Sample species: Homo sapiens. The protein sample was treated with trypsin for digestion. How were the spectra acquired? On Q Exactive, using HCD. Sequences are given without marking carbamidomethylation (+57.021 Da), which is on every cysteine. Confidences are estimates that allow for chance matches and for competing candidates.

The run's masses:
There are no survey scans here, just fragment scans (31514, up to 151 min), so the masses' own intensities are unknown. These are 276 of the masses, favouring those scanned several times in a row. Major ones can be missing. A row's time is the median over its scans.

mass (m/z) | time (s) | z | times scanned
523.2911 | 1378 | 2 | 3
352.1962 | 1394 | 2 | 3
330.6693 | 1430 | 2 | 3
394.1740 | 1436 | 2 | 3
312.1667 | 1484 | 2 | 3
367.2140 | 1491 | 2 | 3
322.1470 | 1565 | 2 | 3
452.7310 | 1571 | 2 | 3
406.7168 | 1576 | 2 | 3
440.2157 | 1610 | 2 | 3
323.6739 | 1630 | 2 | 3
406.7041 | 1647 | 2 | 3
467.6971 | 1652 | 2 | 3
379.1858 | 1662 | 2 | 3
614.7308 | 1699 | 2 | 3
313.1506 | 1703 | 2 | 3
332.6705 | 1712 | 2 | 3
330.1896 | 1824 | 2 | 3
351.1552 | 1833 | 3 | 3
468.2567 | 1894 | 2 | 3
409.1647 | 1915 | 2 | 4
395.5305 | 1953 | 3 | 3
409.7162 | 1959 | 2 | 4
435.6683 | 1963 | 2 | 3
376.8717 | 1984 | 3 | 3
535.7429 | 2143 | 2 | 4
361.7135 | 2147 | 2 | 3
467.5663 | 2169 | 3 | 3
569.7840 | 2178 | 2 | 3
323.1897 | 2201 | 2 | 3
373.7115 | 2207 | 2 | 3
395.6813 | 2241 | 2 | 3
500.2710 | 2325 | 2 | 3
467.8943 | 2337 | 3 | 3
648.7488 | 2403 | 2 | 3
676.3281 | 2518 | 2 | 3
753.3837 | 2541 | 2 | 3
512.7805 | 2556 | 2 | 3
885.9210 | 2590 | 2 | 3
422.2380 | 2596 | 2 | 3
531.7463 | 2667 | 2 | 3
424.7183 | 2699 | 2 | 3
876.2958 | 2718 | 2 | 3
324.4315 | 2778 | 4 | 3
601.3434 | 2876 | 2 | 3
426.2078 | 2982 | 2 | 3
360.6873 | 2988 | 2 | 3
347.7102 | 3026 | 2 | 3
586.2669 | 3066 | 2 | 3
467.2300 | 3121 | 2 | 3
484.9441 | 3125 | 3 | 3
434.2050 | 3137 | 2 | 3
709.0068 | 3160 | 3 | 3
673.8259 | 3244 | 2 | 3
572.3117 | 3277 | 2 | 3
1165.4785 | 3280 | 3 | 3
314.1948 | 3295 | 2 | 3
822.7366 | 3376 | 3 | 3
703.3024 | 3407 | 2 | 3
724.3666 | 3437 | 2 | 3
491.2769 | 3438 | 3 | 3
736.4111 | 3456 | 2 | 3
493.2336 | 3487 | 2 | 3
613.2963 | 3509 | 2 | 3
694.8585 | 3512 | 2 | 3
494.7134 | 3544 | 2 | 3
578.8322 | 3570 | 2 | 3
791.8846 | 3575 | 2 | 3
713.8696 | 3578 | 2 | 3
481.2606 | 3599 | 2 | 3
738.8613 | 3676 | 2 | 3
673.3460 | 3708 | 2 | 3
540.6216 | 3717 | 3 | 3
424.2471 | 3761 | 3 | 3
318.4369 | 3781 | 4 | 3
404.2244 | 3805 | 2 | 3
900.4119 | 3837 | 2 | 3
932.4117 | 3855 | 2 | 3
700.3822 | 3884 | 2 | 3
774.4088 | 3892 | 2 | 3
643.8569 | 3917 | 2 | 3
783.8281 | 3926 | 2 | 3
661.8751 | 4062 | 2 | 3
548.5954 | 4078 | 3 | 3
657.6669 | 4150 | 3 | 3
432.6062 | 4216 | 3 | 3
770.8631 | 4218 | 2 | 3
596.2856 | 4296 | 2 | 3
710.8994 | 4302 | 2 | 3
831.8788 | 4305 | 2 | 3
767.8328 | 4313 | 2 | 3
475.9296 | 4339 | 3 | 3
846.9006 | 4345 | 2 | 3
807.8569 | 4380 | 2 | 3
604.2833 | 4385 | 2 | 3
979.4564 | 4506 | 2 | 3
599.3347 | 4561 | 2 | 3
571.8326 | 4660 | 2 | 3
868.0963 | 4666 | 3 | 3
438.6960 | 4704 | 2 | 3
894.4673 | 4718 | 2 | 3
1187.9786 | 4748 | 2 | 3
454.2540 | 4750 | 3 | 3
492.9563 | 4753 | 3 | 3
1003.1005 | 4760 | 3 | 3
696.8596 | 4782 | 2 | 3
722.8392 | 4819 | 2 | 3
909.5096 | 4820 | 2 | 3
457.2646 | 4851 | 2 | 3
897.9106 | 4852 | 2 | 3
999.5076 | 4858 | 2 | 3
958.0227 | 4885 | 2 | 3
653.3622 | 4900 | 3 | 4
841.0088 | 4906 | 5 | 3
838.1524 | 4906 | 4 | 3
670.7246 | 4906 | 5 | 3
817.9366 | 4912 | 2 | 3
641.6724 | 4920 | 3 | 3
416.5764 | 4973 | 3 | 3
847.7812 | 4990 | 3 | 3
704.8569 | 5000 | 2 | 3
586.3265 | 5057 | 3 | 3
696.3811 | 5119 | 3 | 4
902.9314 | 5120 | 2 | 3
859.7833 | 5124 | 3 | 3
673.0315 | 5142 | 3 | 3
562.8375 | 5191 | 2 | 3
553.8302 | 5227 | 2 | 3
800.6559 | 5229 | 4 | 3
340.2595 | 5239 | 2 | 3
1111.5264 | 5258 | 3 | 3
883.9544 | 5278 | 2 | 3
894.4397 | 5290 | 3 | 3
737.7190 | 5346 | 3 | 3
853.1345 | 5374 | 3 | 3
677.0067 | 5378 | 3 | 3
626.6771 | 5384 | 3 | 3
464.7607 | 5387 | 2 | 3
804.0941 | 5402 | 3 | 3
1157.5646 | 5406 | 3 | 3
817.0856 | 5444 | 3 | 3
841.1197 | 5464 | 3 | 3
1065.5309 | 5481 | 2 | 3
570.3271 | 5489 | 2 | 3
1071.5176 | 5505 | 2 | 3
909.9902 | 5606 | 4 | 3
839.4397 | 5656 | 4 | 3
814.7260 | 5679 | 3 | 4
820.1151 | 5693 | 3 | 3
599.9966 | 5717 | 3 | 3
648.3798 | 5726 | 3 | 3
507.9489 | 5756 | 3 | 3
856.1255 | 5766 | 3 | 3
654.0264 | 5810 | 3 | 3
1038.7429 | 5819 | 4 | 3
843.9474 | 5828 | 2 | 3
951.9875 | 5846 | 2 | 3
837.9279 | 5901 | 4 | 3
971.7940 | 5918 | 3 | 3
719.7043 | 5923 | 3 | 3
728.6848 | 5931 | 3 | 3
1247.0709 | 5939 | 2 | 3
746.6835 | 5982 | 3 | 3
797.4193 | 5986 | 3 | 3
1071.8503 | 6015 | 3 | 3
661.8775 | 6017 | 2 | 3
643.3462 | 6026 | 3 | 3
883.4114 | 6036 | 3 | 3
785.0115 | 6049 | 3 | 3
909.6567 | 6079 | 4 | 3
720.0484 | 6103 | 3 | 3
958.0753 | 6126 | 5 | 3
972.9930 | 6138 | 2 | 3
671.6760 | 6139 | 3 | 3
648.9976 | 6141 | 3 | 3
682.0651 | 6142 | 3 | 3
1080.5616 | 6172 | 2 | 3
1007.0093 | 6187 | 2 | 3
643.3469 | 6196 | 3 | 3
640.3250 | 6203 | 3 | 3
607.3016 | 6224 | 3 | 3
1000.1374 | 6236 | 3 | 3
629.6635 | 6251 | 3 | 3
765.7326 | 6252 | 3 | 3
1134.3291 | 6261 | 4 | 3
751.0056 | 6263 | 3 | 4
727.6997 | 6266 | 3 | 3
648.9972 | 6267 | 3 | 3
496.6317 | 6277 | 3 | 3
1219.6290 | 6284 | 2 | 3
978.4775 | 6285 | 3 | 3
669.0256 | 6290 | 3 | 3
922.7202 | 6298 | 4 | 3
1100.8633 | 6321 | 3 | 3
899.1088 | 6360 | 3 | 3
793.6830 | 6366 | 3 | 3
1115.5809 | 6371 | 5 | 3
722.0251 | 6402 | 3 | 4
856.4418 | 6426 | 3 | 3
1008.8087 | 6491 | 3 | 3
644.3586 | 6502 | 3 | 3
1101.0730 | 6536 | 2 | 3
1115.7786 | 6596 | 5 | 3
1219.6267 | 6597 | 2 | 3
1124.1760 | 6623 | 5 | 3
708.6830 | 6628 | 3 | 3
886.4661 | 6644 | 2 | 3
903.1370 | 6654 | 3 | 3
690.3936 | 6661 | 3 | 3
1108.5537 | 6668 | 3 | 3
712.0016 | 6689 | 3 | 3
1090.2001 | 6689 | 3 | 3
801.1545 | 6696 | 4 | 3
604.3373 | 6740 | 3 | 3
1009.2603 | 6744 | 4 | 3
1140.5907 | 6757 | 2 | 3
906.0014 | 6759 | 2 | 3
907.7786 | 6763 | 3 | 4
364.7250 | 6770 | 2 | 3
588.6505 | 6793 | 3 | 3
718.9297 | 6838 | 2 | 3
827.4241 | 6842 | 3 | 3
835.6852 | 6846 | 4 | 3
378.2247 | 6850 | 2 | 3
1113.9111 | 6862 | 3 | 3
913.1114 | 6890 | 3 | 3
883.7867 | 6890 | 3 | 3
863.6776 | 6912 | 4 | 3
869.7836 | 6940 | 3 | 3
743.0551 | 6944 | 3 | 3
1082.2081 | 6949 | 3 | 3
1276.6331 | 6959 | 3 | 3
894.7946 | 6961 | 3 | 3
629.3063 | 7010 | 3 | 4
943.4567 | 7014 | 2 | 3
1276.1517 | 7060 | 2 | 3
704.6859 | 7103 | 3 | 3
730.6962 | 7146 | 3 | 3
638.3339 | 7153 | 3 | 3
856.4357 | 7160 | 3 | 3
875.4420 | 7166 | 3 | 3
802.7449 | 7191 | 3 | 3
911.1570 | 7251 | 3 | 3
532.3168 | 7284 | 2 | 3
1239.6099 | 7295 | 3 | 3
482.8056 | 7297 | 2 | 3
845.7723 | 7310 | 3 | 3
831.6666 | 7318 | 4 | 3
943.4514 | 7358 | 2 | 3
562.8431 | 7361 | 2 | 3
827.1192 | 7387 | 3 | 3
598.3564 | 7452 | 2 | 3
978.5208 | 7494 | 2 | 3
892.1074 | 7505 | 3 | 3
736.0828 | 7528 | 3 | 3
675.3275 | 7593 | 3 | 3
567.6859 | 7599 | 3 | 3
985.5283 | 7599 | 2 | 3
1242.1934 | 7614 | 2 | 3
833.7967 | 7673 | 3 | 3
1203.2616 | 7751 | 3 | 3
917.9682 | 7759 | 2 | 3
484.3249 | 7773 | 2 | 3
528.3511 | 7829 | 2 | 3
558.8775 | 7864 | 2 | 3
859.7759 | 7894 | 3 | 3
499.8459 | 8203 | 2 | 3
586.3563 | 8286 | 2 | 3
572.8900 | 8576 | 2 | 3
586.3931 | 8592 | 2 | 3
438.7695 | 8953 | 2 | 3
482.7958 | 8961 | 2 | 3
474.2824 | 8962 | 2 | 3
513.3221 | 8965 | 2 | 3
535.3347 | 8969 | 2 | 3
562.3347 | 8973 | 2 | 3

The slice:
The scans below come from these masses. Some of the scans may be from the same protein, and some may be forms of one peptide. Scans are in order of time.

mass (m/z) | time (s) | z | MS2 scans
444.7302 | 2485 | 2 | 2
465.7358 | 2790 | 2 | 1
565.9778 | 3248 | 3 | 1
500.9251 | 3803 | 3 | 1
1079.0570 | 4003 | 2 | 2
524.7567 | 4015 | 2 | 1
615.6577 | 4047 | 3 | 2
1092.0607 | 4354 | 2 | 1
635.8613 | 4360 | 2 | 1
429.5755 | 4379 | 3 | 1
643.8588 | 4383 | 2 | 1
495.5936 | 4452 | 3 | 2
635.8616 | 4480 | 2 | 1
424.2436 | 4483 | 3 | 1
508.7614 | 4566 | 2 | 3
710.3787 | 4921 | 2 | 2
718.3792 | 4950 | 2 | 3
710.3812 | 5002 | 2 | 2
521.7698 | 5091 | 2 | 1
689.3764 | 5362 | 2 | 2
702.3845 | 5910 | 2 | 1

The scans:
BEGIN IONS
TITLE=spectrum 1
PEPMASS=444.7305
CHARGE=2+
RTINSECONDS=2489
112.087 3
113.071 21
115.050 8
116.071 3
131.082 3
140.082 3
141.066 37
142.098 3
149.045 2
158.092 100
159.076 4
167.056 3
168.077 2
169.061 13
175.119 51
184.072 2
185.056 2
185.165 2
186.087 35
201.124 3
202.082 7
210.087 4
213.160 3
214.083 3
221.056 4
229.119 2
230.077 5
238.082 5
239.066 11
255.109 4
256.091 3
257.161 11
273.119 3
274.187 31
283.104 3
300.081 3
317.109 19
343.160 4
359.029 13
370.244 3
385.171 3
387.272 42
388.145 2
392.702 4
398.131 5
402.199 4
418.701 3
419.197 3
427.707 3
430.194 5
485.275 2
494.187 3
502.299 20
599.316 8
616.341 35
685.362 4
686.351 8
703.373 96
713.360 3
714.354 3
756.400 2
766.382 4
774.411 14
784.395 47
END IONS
Identified fragments:
y1 175.119
y2 274.187
y3 387.272
y4 502.299
y5 616.341
y6 703.373
y7 774.411
b2 186.087
b3 273.119
y2-NH3 257.161
y3-NH3 370.244
y4-NH3 485.275
y5-NH3 599.316
y6-H2O 685.362
y6-NH3 686.351
y7-H2O 756.400
b2-H2O 168.077
b2-NH3 169.061
b3-H2O 255.109
b3-NH3 256.091
a2 158.092
internal AS-CO 131.082
internal AS-H2O 141.066
internal AS 159.076
internal SN-H2O 184.072
internal IV-CO 185.165
internal DI-CO 201.124
internal SN 202.082
internal IV 213.160
internal DI 229.119
internal ND 230.077
internal SND 317.109
internal NDI 343.160
internal ASND 388.145
internal SNDI 430.194
Imm-R-NH3 112.087
Top hit: NASNDIVR
Probability: 99%
Source protein: 26S proteasome non-ATPase regulatory subunit 1 (PSMD1, Q99460)

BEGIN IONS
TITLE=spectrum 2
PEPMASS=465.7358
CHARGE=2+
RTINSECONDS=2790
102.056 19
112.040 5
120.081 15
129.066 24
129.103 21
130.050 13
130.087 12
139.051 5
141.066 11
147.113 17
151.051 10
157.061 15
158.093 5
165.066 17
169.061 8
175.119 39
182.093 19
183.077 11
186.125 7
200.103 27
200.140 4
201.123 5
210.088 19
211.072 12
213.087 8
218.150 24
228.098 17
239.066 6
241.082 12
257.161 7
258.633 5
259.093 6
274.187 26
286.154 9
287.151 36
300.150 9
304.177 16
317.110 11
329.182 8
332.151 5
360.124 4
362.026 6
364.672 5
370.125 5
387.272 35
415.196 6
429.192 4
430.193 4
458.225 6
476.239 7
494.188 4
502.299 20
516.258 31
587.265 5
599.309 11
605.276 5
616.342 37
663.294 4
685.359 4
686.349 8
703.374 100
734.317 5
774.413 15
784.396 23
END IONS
Relative to scan 1, this peptide measures about 42.01 Da heavier. The peaks in common include that scan's y1, y2, y3, y4, y5, y6 and y7. Moved by the same mass: that scan's b2 to 228.098.
Identified fragments:
y1 175.119
y2 274.187
y3 387.272
y4 502.299
y5 616.342
y6 703.374
y7 774.413
b1 157.061
b2 228.098
y1-NH3 158.093
y2-NH3 257.161
y6-H2O 685.359
y6-NH3 686.349
b2-H2O 210.088
b2-NH3 211.072
a1 129.066
a2 200.103
internal SND 317.110
internal SNDI 430.193
Top hit: (ac)-NASNDIVR
Probability: 90%
Source protein: 26S proteasome non-ATPase regulatory subunit 1 (PSMD1, Q99460)

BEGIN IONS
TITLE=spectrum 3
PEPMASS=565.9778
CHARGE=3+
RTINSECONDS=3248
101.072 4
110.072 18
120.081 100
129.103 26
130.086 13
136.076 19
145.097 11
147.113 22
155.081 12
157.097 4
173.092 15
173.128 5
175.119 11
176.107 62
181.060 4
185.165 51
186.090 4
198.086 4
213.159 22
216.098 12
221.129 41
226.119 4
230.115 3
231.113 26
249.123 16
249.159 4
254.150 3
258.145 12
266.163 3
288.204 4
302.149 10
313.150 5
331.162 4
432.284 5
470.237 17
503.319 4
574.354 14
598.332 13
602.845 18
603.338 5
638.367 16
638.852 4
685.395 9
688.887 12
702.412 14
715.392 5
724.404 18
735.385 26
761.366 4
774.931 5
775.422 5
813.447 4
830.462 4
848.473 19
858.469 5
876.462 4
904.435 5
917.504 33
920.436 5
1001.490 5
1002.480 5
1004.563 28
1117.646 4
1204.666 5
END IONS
Identified fragments:
y1 147.113
y4 470.237
y5 598.332
y6 735.385
y7 848.473
y9 1004.563
y10 1117.646
y11 1204.666
y11++ 602.845
y12++ 638.367
y13++ 688.887
y14++ 724.404
y15++ 774.931
b2 249.123
y1-H2O 129.103
y1-NH3 130.086
y2-H2O 258.145
y7-H2O 830.462
y14-H2O++ 715.392
b2-H2O 231.113
b3-H2O 302.149
a2 221.129
internal TA-CO 145.097
internal TA-H2O 155.081
internal GV 157.097
internal TA 173.092
internal VI-CO 185.165
internal VI 213.159
internal HK 266.163
internal ATAS 331.162
Imm-H 110.072
Imm-F 120.081
Top hit: FTATASLGVIHKGHEK
Probability: 99%
Source protein: 26S proteasome non-ATPase regulatory subunit 1 (PSMD1, Q99460)

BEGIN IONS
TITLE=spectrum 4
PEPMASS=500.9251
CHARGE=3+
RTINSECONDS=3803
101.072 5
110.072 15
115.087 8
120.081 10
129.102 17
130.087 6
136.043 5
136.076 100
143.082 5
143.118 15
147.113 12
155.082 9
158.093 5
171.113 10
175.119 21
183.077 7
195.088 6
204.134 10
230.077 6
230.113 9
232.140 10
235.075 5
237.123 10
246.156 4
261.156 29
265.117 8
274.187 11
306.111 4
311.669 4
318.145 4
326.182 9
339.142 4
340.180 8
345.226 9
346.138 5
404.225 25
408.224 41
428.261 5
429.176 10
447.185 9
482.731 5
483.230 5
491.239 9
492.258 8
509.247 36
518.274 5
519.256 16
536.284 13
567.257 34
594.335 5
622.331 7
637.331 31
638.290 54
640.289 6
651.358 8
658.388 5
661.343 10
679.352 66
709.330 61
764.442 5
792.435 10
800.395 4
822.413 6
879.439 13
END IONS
Identified fragments:
y1 175.119
y2 246.156
y4 404.225
y5 567.257
y6 638.290
y7 709.330
y8 822.413
y9 879.439
b2 195.088
b4 339.142
b6 509.247
b7 622.331
b7++ 311.669
b8 679.352
b8++ 340.180
b9 792.435
y1-NH3 158.093
b6-H2O 491.239
b8-H2O 661.343
a7 594.335
a8 651.358
a9 764.442
internal AA-CO 115.087
internal AA 143.082
internal LG-CO 143.118
internal LG 171.113
internal GTA 230.113
internal AM(diox) 235.075
internal AAM(diox) 306.111
Imm-H 110.072
Top hit: HGGSLGLGLAAM(diox)GTAR
Probability: 90%
Source protein: 26S proteasome non-ATPase regulatory subunit 1 (PSMD1, Q99460)

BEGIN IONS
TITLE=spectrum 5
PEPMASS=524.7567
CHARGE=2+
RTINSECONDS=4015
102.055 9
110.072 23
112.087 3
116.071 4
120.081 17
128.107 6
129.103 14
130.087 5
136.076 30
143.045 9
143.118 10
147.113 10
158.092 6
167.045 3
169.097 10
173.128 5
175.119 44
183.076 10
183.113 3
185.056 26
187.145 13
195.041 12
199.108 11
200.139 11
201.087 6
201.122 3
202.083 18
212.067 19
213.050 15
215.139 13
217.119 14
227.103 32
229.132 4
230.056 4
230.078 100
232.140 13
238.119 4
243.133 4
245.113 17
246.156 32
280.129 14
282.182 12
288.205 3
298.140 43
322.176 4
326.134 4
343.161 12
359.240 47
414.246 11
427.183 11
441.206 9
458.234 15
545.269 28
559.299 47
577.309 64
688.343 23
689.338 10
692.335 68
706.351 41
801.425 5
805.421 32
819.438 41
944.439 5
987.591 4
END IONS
Identified fragments:
y1 175.119
y2 246.156
y3 359.240
y4 577.309
y5 706.351
y6 819.438
b2 230.078
b3 343.161
y1-NH3 158.092
y2-NH3 229.132
y4-H2O 559.299
y5-H2O 688.343
y6-H2O 801.425
y7-H2O++ 458.234
b2-H2O 212.067
b2-NH3 213.050
b3-NH3 326.134
a2 202.083
internal LE-CO 215.139
internal LE 243.133
Imm-E 102.055
Imm-R-NH3 112.087
Top hit: DNLEW(diox)LAR
Probability: 90%
Source protein: 26S proteasome non-ATPase regulatory subunit 1 (PSMD1, Q99460)

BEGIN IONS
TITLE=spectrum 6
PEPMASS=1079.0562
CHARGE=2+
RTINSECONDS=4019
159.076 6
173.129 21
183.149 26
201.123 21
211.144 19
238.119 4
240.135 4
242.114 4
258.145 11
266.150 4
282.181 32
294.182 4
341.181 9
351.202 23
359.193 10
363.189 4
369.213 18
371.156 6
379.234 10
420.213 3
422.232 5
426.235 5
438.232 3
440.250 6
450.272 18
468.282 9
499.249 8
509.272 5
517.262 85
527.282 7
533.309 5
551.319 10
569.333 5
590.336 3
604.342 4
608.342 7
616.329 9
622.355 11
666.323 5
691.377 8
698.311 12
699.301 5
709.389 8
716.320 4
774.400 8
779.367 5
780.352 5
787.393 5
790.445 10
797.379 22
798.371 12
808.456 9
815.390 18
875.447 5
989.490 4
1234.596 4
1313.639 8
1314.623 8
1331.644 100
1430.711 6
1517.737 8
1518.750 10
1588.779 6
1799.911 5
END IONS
Identified fragments:
y3 363.189
y4 420.213
y5 517.262
y6 616.329
y8 774.400
y9 875.447
y10 989.490
y13 1234.596
y14 1331.644
y14++ 666.323
y15 1430.711
y16 1517.737
y17 1588.779
b2 201.123
b3 258.145
b4 359.193
b6 569.333
y5-H2O 499.249
y14-H2O 1313.639
y14-NH3 1314.623
b3-H2O 240.135
b4-H2O 341.181
b5-H2O 438.232
b6-H2O 551.319
b7-H2O 622.355
b8-H2O 709.389
b9-H2O 808.456
a2 173.129
internal GT 159.076
internal PI-CO 183.149
internal PI 211.144
internal PGS 242.114
internal PIA 282.181
internal GTPI 369.213
internal PGSE 371.156
internal PIASV 468.282
y16 iso1 1518.750
Top hit: TVGTPIASVPGSTNTGTVPGSEK
Probability: 99%
Source protein: 26S proteasome non-ATPase regulatory subunit 1 (PSMD1, Q99460)

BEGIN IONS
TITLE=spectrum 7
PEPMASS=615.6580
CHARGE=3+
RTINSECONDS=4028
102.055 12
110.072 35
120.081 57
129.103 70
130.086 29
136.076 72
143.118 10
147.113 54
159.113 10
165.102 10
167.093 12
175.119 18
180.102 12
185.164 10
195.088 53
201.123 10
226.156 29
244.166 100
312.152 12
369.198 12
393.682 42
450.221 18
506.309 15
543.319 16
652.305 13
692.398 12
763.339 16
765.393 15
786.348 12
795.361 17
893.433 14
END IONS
Identified fragments:
y1 147.113
y2 244.166
y6 692.398
b2 195.088
b6 652.305
b7 765.393
y1-H2O 129.103
y1-NH3 130.086
y2-H2O 226.156
a2 167.093
Imm-E 102.055
Imm-H 110.072
Imm-Y 136.076
Top hit: GHEKEALQLM(ox)ATYLPK
Probability: 90%
Source protein: 26S proteasome non-ATPase regulatory subunit 1 (PSMD1, Q99460)

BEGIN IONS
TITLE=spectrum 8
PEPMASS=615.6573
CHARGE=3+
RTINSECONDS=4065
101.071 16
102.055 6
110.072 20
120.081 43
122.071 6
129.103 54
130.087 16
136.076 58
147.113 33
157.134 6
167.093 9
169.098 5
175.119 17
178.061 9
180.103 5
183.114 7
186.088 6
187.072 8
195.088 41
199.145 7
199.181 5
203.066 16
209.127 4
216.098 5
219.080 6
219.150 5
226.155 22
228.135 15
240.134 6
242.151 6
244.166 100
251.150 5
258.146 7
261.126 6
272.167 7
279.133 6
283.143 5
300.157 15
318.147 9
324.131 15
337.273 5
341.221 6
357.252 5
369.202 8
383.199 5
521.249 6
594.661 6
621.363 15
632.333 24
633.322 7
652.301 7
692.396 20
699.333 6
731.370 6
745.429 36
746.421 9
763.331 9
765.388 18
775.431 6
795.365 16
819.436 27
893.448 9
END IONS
The same precursor as scan 7. Recurring here: scan 7's b2, b6, b7, y1, y2 and y6.
Identified fragments:
y1 147.113
y2 244.166
y3 357.252
y5 621.363
y6 692.396
b2 195.088
b3 324.131
b6 652.301
b7 765.388
b7++ 383.199
b8 893.448
y1-H2O 129.103
y1-NH3 130.087
y2-H2O 226.155
y7-CH4SO 775.431
b6-NH3++ 318.147
a2 167.093
internal M(ox)A 219.080
internal EK-H2O 240.134
internal LQ 242.151
internal EK 258.146
internal LM(ox) 261.126
Imm-Q 101.071
Imm-E 102.055
Imm-H 110.072
Imm-Y 136.076
Top hit: GHEKEALQLM(ox)ATYLPK
Probability: 99%
Source protein: 26S proteasome non-ATPase regulatory subunit 1 (PSMD1, Q99460)

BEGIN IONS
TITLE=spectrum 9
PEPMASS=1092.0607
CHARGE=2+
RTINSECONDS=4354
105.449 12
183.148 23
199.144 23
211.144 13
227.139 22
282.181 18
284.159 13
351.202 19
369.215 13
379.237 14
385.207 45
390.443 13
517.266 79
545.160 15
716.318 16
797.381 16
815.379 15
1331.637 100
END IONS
Identified fragments:
y5 517.266
y14 1331.637
b2 227.139
b3 284.159
b4 385.207
a2 199.144
internal PI-CO 183.148
internal PI 211.144
internal PIA 282.181
internal GTPI 369.215
Top hit: (+26)-TVGTPIASVPGSTNTGTVPGSEK
Probability: 40%
Source protein: 26S proteasome non-ATPase regulatory subunit 1 (PSMD1, Q99460), if the peptide is right

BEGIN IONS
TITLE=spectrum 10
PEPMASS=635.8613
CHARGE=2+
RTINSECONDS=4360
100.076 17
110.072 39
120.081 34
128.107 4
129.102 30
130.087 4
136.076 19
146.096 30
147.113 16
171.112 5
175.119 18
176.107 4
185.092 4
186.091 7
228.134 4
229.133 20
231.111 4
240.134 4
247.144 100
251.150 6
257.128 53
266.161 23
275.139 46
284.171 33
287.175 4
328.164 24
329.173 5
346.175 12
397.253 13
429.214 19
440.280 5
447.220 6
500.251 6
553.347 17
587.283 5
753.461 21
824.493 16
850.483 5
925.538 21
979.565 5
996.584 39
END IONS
Identified fragments:
y1 147.113
y2 284.171
y3 397.253
y5 553.347
y7 753.461
y8 824.493
y9 925.538
y10 996.584
b2 275.139
b3 346.175
b4 447.220
y1-H2O 129.102
y1-NH3 130.087
y2-H2O 266.161
y10-NH3 979.565
b2-H2O 257.128
b3-H2O 328.164
b4-H2O 429.214
b5-H2O 500.251
b6-H2O 587.283
a1 146.096
a2 247.144
internal LG 171.112
internal IH 251.150
Imm-H 110.072
Imm-F 120.081
Top hit: (+26)-FTATASLGVIHK
Probability: 80%
Source protein: 26S proteasome non-ATPase regulatory subunit 1 (PSMD1, Q99460), if the peptide is right

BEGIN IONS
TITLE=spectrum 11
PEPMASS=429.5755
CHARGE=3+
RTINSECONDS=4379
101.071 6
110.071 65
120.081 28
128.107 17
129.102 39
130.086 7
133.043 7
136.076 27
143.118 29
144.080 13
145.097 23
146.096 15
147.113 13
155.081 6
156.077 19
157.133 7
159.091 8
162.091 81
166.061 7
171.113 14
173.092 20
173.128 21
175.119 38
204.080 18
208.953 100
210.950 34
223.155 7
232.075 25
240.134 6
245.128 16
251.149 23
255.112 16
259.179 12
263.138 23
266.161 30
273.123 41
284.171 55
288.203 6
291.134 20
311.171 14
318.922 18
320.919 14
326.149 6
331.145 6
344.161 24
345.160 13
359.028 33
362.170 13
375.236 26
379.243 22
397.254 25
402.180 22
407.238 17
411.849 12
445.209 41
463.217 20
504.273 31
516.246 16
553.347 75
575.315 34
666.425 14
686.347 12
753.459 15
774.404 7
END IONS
Identified fragments:
y1 147.113
y2 284.171
y3 397.254
y5 553.347
y6 666.425
y7 753.459
b2 291.134
b3 362.170
b4 463.217
y1-H2O 129.102
y1-NH3 130.086
y2-H2O 266.161
y3-H2O 379.243
b2-H2O 273.123
b3-H2O 344.161
b4-H2O 445.209
b5-H2O 516.246
a1 162.091
a2 263.138
internal GVIH 407.238
Imm-H 110.071
Imm-F 120.081
Top hit: (ac)-FTATASLGVIHK
Probability: 90%
Source protein: 26S proteasome non-ATPase regulatory subunit 1 (PSMD1, Q99460)

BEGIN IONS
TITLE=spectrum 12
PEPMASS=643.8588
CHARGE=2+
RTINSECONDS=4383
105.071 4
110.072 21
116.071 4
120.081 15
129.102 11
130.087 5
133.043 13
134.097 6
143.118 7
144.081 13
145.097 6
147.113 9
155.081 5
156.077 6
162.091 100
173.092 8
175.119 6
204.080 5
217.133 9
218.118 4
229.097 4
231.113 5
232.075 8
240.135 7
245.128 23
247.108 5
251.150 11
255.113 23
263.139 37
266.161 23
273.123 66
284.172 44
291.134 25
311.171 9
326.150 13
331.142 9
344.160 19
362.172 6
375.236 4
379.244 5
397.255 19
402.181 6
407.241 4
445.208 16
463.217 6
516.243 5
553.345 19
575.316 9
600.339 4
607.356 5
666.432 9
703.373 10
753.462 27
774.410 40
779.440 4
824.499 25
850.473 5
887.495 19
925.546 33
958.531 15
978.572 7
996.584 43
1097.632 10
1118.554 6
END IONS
Same neutral mass as scan 11, at another charge and at about the same time. Shared peaks include that scan's b3, b4, y1, y2, y3, y5, y6 and y7.
Identified fragments:
y1 147.113
y2 284.172
y3 397.255
y5 553.345
y6 666.432
y7 753.462
y8 824.499
y9 925.546
y10 996.584
y11 1097.632
b2 291.134
b3 362.172
b4 463.217
y1-H2O 129.102
y1-NH3 130.087
y2-H2O 266.161
y3-H2O 379.244
y10-H2O 978.572
b2-H2O 273.123
b3-H2O 344.160
b4-H2O 445.208
b5-H2O 516.243
a1 162.091
a2 263.139
internal TA-CO 145.097
internal TA-H2O 155.081
internal TA 173.092
internal IH 251.150
internal GVIH 407.241
Imm-H 110.072
Imm-F 120.081
Top hit: (ac)-FTATASLGVIHK
Probability: 85%
Source protein: 26S proteasome non-ATPase regulatory subunit 1 (PSMD1, Q99460)

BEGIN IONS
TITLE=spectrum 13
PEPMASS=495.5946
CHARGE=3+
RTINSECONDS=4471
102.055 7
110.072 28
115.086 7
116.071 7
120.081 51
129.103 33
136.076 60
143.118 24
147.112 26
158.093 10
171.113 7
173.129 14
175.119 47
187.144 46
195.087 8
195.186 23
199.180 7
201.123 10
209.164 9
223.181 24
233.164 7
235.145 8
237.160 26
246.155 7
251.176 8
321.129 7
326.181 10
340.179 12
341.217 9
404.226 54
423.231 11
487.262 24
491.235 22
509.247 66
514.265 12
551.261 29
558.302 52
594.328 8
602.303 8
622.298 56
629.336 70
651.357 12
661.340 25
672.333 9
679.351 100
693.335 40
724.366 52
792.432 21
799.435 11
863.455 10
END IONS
Relative to scan 4, the neutral mass is about 15.99 Da lighter. Recurring here: scan 4's b2, b6, b8, b8++, b9, y1, y2 and y4. Shifted by that mass: scan 4's y5 to 551.261, y6 to 622.298, y7 to 693.335.
Identified fragments:
y1 175.119
y2 246.155
y4 404.226
y5 551.261
y6 622.298
y7 693.335
b2 195.087
b6 509.247
b8 679.351
b8++ 340.179
b9 792.432
y1-NH3 158.093
y5-CH4SO 487.262
y6-CH4SO 558.302
y7-CH4SO 629.336
b4-H2O 321.129
b6-H2O 491.235
b8-H2O 661.340
b10-H2O++ 423.231
a8 651.357
internal LG-CO 143.118
internal LG 171.113
internal SL-CO 173.129
internal SL 201.123
internal LGLG 341.217
Imm-H 110.072
Top hit: HGGSLGLGLAAM(ox)GTAR
Probability: 99%
Source protein: 26S proteasome non-ATPase regulatory subunit 1 (PSMD1, Q99460)

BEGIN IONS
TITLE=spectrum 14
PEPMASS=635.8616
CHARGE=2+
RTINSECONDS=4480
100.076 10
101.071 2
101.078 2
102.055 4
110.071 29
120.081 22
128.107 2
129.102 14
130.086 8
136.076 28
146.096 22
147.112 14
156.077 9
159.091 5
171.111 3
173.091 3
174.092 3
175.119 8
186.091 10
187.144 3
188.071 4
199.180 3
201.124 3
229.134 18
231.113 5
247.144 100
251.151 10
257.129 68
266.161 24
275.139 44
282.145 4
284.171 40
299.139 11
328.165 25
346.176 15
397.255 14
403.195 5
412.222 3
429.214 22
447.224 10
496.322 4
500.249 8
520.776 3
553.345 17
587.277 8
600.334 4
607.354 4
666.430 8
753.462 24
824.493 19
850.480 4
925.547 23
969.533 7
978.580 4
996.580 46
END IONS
Compared with scan 12, this peptide measures about 15.99 Da lighter. The peaks in common include that scan's y2, y3, y5, y6, y7, y8, y9 and y10. Moved by the same mass: that scan's b2 to 275.139, b3 to 346.176, b4 to 447.224.
Identified fragments:
y1 147.112
y2 284.171
y3 397.255
y4 496.322
y5 553.345
y6 666.430
y7 753.462
y8 824.493
y9 925.547
y10 996.580
b1 174.092
b2 275.139
b3 346.176
b4 447.224
y1-H2O 129.102
y1-NH3 130.086
y2-H2O 266.161
y10-H2O 978.580
b2-H2O 257.129
b3-H2O 328.165
b4-H2O 429.214
b5-H2O 500.249
b6-H2O 587.277
b10-H2O 969.533
a1 146.096
a2 247.144
internal LG 171.111
internal TA 173.091
internal SL 201.124
internal IH 251.151
Imm-H 110.071
Imm-F 120.081
Top hit: (+26)-FTATASLGVIHK
Probability: 85%
Source protein: 26S proteasome non-ATPase regulatory subunit 1 (PSMD1, Q99460)

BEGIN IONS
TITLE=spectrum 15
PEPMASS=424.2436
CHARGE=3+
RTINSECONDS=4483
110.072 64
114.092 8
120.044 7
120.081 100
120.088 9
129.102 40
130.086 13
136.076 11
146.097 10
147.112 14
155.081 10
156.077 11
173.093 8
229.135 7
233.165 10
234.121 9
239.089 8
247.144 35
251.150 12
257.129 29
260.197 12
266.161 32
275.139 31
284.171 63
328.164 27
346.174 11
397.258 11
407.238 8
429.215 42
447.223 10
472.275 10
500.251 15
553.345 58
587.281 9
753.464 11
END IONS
The same neutral mass as scan 14, in a different charge state and at about the same time. Recurring here: that scan's b2, b3, b4, y1, y2, y3, y5 and y7.
Identified fragments:
y1 147.112
y2 284.171
y3 397.258
y5 553.345
y7 753.464
b2 275.139
b3 346.174
b4 447.223
y1-H2O 129.102
y1-NH3 130.086
y2-H2O 266.161
b2-H2O 257.129
b3-H2O 328.164
b4-H2O 429.215
b5-H2O 500.251
b6-H2O 587.281
a1 146.097
a2 247.144
internal TA-H2O 155.081
internal TA 173.093
internal IH 251.150
internal GVIH 407.238
Imm-H 110.072
Imm-F 120.081
Top hit: (+26)-FTATASLGVIHK
Probability: 90%
Source protein: 26S proteasome non-ATPase regulatory subunit 1 (PSMD1, Q99460)

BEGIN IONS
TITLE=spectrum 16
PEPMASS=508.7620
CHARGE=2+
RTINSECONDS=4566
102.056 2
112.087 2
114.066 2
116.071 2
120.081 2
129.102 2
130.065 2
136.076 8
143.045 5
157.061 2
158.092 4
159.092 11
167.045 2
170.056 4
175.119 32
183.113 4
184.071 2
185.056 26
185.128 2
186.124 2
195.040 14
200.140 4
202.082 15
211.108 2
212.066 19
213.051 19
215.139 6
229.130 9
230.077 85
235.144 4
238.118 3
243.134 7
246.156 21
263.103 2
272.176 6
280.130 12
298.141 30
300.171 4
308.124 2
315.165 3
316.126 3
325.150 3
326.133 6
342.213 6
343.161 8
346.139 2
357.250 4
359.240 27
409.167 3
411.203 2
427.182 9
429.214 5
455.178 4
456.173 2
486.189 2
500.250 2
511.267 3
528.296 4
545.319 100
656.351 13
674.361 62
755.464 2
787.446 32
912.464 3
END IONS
Compared with scan 5, this peptide measures about 31.99 Da lighter. The peaks in common include scan 5's b2, b3, y1, y2 and y3. Moved by the same mass: scan 5's y4 to 545.319, y5 to 674.361, y6 to 787.446.
Identified fragments:
y1 175.119
y2 246.156
y3 359.240
y4 545.319
y5 674.361
y6 787.446
b2 230.077
b3 343.161
y1-NH3 158.092
y2-NH3 229.130
y3-NH3 342.213
y4-NH3 528.296
y5-H2O 656.351
b2-H2O 212.066
b2-NH3 213.051
b3-H2O 325.150
b3-NH3 326.133
b4-NH3 455.178
a2 202.082
a3 315.165
precursor-NH3++ 500.250
internal LA 185.128
internal LE-CO 215.139
internal LE 243.134
internal WL-CO 272.176
internal WL 300.171
internal EW 316.126
internal LEW-H2O 411.203
internal LEW 429.214
Imm-E 102.056
Imm-R-NH3 112.087
Imm-W 159.092
Top hit: DNLEWLAR
Probability: 99%
Source protein: 26S proteasome non-ATPase regulatory subunit 1 (PSMD1, Q99460)

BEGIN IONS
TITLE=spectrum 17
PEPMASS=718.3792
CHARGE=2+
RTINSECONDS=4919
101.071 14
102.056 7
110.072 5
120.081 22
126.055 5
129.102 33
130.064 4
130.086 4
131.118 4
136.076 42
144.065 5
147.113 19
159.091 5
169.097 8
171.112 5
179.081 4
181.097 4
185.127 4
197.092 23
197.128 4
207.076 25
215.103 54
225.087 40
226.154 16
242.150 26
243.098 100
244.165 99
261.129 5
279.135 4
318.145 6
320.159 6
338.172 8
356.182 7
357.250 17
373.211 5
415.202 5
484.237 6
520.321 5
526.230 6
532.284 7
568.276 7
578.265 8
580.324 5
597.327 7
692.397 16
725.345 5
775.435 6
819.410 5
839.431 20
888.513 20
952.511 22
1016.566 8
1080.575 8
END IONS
Compared with scan 8, the neutral mass is about 409.21 Da lighter. Recurring here: that scan's y1, y2, y3 and y6. Shifted by that mass: scan 8's b6 to 243.098 (b2 here), b7 to 356.182 (b3 here), b8 to 484.237 (b4 here).
Identified fragments:
y1 147.113
y2 244.165
y3 357.250
y6 692.397
y7 839.431
y8 952.511
y9 1080.575
b2 243.098
b3 356.182
b4 484.237
b5 597.327
y1-H2O 129.102
y1-NH3 130.086
y2-H2O 226.154
y7-CH4SO 775.435
y8-CH4SO 888.513
b2-H2O 225.087
b3-H2O 338.172
a1 144.065
a2 215.103
internal AL 185.127
internal LQ 242.150
Imm-Q 101.071
Imm-E 102.056
Imm-Y 136.076
Top hit: (ac)-EALQLM(ox)ATYLPK
Probability: 80%
Source protein: 26S proteasome non-ATPase regulatory subunit 1 (PSMD1, Q99460), if the peptide is right

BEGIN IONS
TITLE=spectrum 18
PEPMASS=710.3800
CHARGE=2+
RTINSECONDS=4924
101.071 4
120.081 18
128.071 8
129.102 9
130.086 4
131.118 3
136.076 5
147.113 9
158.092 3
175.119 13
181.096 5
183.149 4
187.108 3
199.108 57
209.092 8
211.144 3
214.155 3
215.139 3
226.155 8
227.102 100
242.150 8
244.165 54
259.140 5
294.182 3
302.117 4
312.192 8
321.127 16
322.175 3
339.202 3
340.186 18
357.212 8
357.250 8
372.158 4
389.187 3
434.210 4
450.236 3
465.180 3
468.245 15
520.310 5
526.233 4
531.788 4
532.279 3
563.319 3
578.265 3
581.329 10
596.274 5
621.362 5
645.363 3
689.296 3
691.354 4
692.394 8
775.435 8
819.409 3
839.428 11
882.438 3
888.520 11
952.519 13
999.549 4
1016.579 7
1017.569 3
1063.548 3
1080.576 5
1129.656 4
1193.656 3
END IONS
Relative to scan 8, the neutral mass is about 425.20 Da lighter. The peaks in common include that scan's y1, y2, y3, y5 and y6. Moved by the same mass: that scan's b6 to 227.102 (b2 here), b7 to 340.186 (b3 here), b8 to 468.245 (b4 here).
Identified fragments:
y1 147.113
y2 244.165
y3 357.250
y4 520.310
y5 621.362
y6 692.394
y7 839.428
y8 952.519
y9 1080.576
y10 1193.656
b2 227.102
b3 340.186
b4 468.245
b5 581.329
y1-H2O 129.102
y1-NH3 130.086
y2-H2O 226.155
y7-CH4SO 775.435
y8-CH4SO 888.520
y9-CH4SO 1016.579
y9-NH3 1063.548
y9-H2O++ 531.788
y9-NH3++ 532.279
y10-CH4SO 1129.656
b2-H2O 209.092
b3-H2O 322.175
b4-H2O 450.236
b5-H2O 563.319
b8-H2O 882.438
a1 128.071
a2 199.108
a3 312.192
internal LP-CO 183.149
internal LP 211.144
internal LQ-CO 214.155
internal LQ 242.150
internal QLM(ox) 389.187
Imm-Q 101.071
Imm-Y 136.076
Top hit: (+26)-EALQLM(ox)ATYLPK
Probability: 85%
Source protein: 26S proteasome non-ATPase regulatory subunit 1 (PSMD1, Q99460)

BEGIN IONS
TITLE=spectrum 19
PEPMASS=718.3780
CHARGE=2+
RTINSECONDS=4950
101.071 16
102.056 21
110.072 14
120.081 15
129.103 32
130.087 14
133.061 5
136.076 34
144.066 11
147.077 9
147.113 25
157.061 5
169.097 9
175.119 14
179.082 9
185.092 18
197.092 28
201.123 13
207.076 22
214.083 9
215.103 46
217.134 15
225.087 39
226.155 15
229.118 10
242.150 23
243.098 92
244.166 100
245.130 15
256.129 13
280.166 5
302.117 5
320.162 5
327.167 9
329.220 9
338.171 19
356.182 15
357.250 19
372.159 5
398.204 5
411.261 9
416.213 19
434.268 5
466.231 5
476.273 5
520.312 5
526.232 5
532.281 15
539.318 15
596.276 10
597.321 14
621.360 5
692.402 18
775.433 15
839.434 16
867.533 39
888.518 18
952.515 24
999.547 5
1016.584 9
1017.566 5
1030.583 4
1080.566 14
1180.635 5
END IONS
Compared with scan 18, the neutral mass is about 16.00 Da heavier. Shared peaks include that scan's y2, y3, y4, y5, y6, y7, y8 and y9. Moved by the same mass: scan 18's b2 to 243.098, b3 to 356.182, b5 to 597.321.
Identified fragments:
y1 147.113
y2 244.166
y3 357.250
y4 520.312
y5 621.360
y6 692.402
y7 839.434
y8 952.515
y9 1080.566
b2 243.098
b3 356.182
b5 597.321
y1-H2O 129.103
y1-NH3 130.087
y2-H2O 226.155
y7-CH4SO 775.433
y8-CH4SO 888.518
y9-CH4SO 1016.584
y9-NH3++ 532.281
b2-H2O 225.087
b3-H2O 338.171
b4-H2O 466.231
a1 144.066
a2 215.103
internal LQ 242.150
Imm-Q 101.071
Imm-E 102.056
Imm-Y 136.076
Top hit: (ac)-EALQLM(ox)ATYLPK
Probability: 70%
Source protein: 26S proteasome non-ATPase regulatory subunit 1 (PSMD1, Q99460), if the peptide is right

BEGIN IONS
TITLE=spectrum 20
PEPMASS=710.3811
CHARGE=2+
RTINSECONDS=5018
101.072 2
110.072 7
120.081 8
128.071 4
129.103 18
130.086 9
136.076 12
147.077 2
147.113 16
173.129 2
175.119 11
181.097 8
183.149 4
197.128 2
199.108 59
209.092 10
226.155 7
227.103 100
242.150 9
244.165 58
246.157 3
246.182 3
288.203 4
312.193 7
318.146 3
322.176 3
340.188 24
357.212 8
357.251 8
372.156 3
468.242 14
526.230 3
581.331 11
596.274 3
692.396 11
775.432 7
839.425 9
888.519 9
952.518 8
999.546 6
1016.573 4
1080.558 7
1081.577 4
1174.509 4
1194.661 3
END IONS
Same precursor as scan 18, but 2 min later. Shared peaks include that scan's b4, b5, y1, y2, y3, y6, y7 and y8.
Identified fragments:
y1 147.113
y2 244.165
y3 357.251
y6 692.396
y7 839.425
y8 952.518
b2 227.103
b3 340.188
b4 468.242
b5 581.331
y1-H2O 129.103
y1-NH3 130.086
y2-H2O 226.155
y7-CH4SO 775.432
y8-CH4SO 888.519
y9-CH4SO 1016.573
b2-H2O 209.092
b3-H2O 322.176
a1 128.071
a2 199.108
a3 312.193
internal LQ 242.150
Imm-Q 101.072
Imm-Y 136.076
Top hit: (+26)-EALQLM(ox)ATYLPK
Probability: 90%
Source protein: 26S proteasome non-ATPase regulatory subunit 1 (PSMD1, Q99460)

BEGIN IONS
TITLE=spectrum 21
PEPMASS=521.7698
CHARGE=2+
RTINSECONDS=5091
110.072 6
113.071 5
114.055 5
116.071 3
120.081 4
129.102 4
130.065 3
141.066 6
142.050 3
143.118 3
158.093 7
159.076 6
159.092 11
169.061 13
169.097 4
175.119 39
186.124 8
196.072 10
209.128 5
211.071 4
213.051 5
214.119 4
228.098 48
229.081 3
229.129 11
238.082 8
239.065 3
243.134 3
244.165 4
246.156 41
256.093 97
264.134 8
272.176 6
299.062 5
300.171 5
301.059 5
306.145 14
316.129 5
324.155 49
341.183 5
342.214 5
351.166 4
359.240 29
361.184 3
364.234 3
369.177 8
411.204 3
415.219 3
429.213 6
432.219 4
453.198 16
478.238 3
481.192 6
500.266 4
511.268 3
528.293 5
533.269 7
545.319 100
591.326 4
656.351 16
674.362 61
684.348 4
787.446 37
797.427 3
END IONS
Relative to scan 16, this peptide measures about 26.02 Da heavier. Shared peaks include scan 16's y1, y2, y3, y4, y5 and y6. Shifted by that mass: scan 16's b2 to 256.093, b3 to 369.177.
Identified fragments:
y1 175.119
y2 246.156
y3 359.240
y4 545.319
y5 674.362
y6 787.446
b1 142.050
b2 256.093
b3 369.177
y1-NH3 158.093
y2-NH3 229.129
y3-NH3 342.214
y4-NH3 528.293
y5-H2O 656.351
b2-H2O 238.082
b2-NH3 239.065
b3-H2O 351.166
b4-NH3 481.192
a1 114.055
a2 228.098
a3 341.183
internal LE 243.134
internal WL-CO 272.176
internal WL 300.171
internal EW 316.129
internal LEW-H2O 411.204
internal LEW 429.213
Imm-W 159.092
Top hit: (+26)-DNLEWLAR
Probability: 80%
Source protein: 26S proteasome non-ATPase regulatory subunit 1 (PSMD1, Q99460), if the peptide is right

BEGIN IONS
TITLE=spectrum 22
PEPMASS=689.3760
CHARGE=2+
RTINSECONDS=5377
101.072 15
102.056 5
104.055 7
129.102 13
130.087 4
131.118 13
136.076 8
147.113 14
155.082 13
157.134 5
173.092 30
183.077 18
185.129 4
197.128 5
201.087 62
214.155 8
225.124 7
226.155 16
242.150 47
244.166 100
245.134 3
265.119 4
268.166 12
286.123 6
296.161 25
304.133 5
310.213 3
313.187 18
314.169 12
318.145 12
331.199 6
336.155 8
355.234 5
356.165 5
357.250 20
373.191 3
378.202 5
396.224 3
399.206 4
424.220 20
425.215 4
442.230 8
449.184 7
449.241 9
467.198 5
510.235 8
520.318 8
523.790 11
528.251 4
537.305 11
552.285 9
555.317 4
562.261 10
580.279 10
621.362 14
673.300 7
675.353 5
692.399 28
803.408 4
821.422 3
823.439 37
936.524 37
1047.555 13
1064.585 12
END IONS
Compared with scan 18, this peptide measures about 42.01 Da lighter. The peaks in common include that scan's y1, y2, y3, y4, y5 and y6.
Identified fragments:
y1 147.113
y2 244.166
y3 357.250
y4 520.318
y5 621.362
y6 692.399
y7 823.439
y8 936.524
y9 1064.585
b2 201.087
b3 314.169
b4 442.230
b5 555.317
y1-H2O 129.102
y1-NH3 130.087
y2-H2O 226.155
y9-NH3 1047.555
y9-H2O++ 523.790
b2-H2O 183.077
b3-H2O 296.161
b4-H2O 424.220
b5-H2O 537.305
a1 102.056
a2 173.092
internal AL-CO 157.134
internal AL 185.129
internal LQ-CO 214.155
internal LQ 242.150
internal LM 245.134
internal TY 265.119
internal MAT-H2O 286.123
internal MAT 304.133
internal ALQ 313.187
internal ATY-H2O 318.145
internal ATY 336.155
internal LQL 355.234
internal QLM 373.191
internal TYL 378.202
internal ATYL 449.241
internal MATY 467.198
Imm-Q 101.072
Imm-M 104.055
Imm-Y 136.076
Top hit: EALQLMATYLPK
Probability: 99%
Source protein: 26S proteasome non-ATPase regulatory subunit 1 (PSMD1, Q99460)

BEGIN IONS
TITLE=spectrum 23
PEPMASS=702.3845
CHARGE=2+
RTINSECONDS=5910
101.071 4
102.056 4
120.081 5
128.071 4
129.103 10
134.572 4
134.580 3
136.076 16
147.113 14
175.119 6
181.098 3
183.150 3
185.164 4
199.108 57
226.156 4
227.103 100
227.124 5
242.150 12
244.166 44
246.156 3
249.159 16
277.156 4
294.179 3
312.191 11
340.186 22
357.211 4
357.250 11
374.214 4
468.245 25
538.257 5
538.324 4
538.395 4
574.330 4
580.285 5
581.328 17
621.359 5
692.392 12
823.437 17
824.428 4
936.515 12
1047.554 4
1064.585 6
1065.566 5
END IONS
Against scan 18, the neutral mass is about 15.99 Da lighter. The peaks in common include scan 18's b3, b4, b5, y1, y2, y3, y5 and y6. Shifted by that mass: scan 18's y7 to 823.437, y8 to 936.515, y9 to 1064.585.
Identified fragments:
y1 147.113
y2 244.166
y3 357.250
y5 621.359
y6 692.392
y7 823.437
y8 936.515
y9 1064.585
b2 227.103
b3 340.186
b4 468.245
b5 581.328
y1-H2O 129.103
y2-H2O 226.156
y9-NH3 1047.554
a1 128.071
a2 199.108
a3 312.191
internal LQ 242.150
internal YL-CO 249.159
internal YL 277.156
Imm-Q 101.071
Imm-E 102.056
Imm-Y 136.076
Top hit: (+26)-EALQLMATYLPK
Probability: 90%
Source protein: 26S proteasome non-ATPase regulatory subunit 1 (PSMD1, Q99460)

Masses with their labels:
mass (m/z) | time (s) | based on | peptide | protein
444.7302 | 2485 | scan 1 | NASNDIVR | PSMD1
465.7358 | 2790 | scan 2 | (ac)-NASNDIVR | PSMD1
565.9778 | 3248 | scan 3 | FTATASLGVIHKGHEK | PSMD1
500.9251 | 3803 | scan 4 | HGGSLGLGLAAM(diox)GTAR | PSMD1
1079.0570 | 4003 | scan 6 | TVGTPIASVPGSTNTGTVPGSEK | PSMD1
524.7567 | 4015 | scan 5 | DNLEW(diox)LAR | PSMD1
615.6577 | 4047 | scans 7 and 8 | GHEKEALQLM(ox)ATYLPK | PSMD1
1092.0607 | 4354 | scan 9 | (+26)-TVGTPIASVPGSTNTGTVPGSEK (only a guess) | PSMD1, if the peptide is right
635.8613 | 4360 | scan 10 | (+26)-FTATASLGVIHK (uncertain) | PSMD1, if the peptide is right
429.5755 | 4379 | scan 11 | (ac)-FTATASLGVIHK | PSMD1
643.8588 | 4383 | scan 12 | (ac)-FTATASLGVIHK | PSMD1
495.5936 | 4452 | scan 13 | HGGSLGLGLAAM(ox)GTAR | PSMD1
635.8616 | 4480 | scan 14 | (+26)-FTATASLGVIHK | PSMD1
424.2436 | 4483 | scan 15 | (+26)-FTATASLGVIHK | PSMD1
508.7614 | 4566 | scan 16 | DNLEWLAR | PSMD1
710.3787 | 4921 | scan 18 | (+26)-EALQLM(ox)ATYLPK | PSMD1
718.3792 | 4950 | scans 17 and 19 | (ac)-EALQLM(ox)ATYLPK (uncertain) | PSMD1, if the peptide is right
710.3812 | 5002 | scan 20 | (+26)-EALQLM(ox)ATYLPK | PSMD1
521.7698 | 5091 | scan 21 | (+26)-DNLEWLAR (uncertain) | PSMD1, if the peptide is right
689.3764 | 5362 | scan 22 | EALQLMATYLPK | PSMD1
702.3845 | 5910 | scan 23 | (+26)-EALQLMATYLPK | PSMD1

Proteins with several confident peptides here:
- Scans 1, 2, 3, 4, 5, 6, 7, 8, 11, 12, 13, 14, 15, 16, 18, 20, 22 and 23: 8 peptides of 26S proteasome non-ATPase regulatory subunit 1 (PSMD1, Q99460). These scans cover residues 270-292, 388-395, 402-429 and 467-490 of its 953 residues. Scans 9, 10, 17, 19 and 21 may belong here too.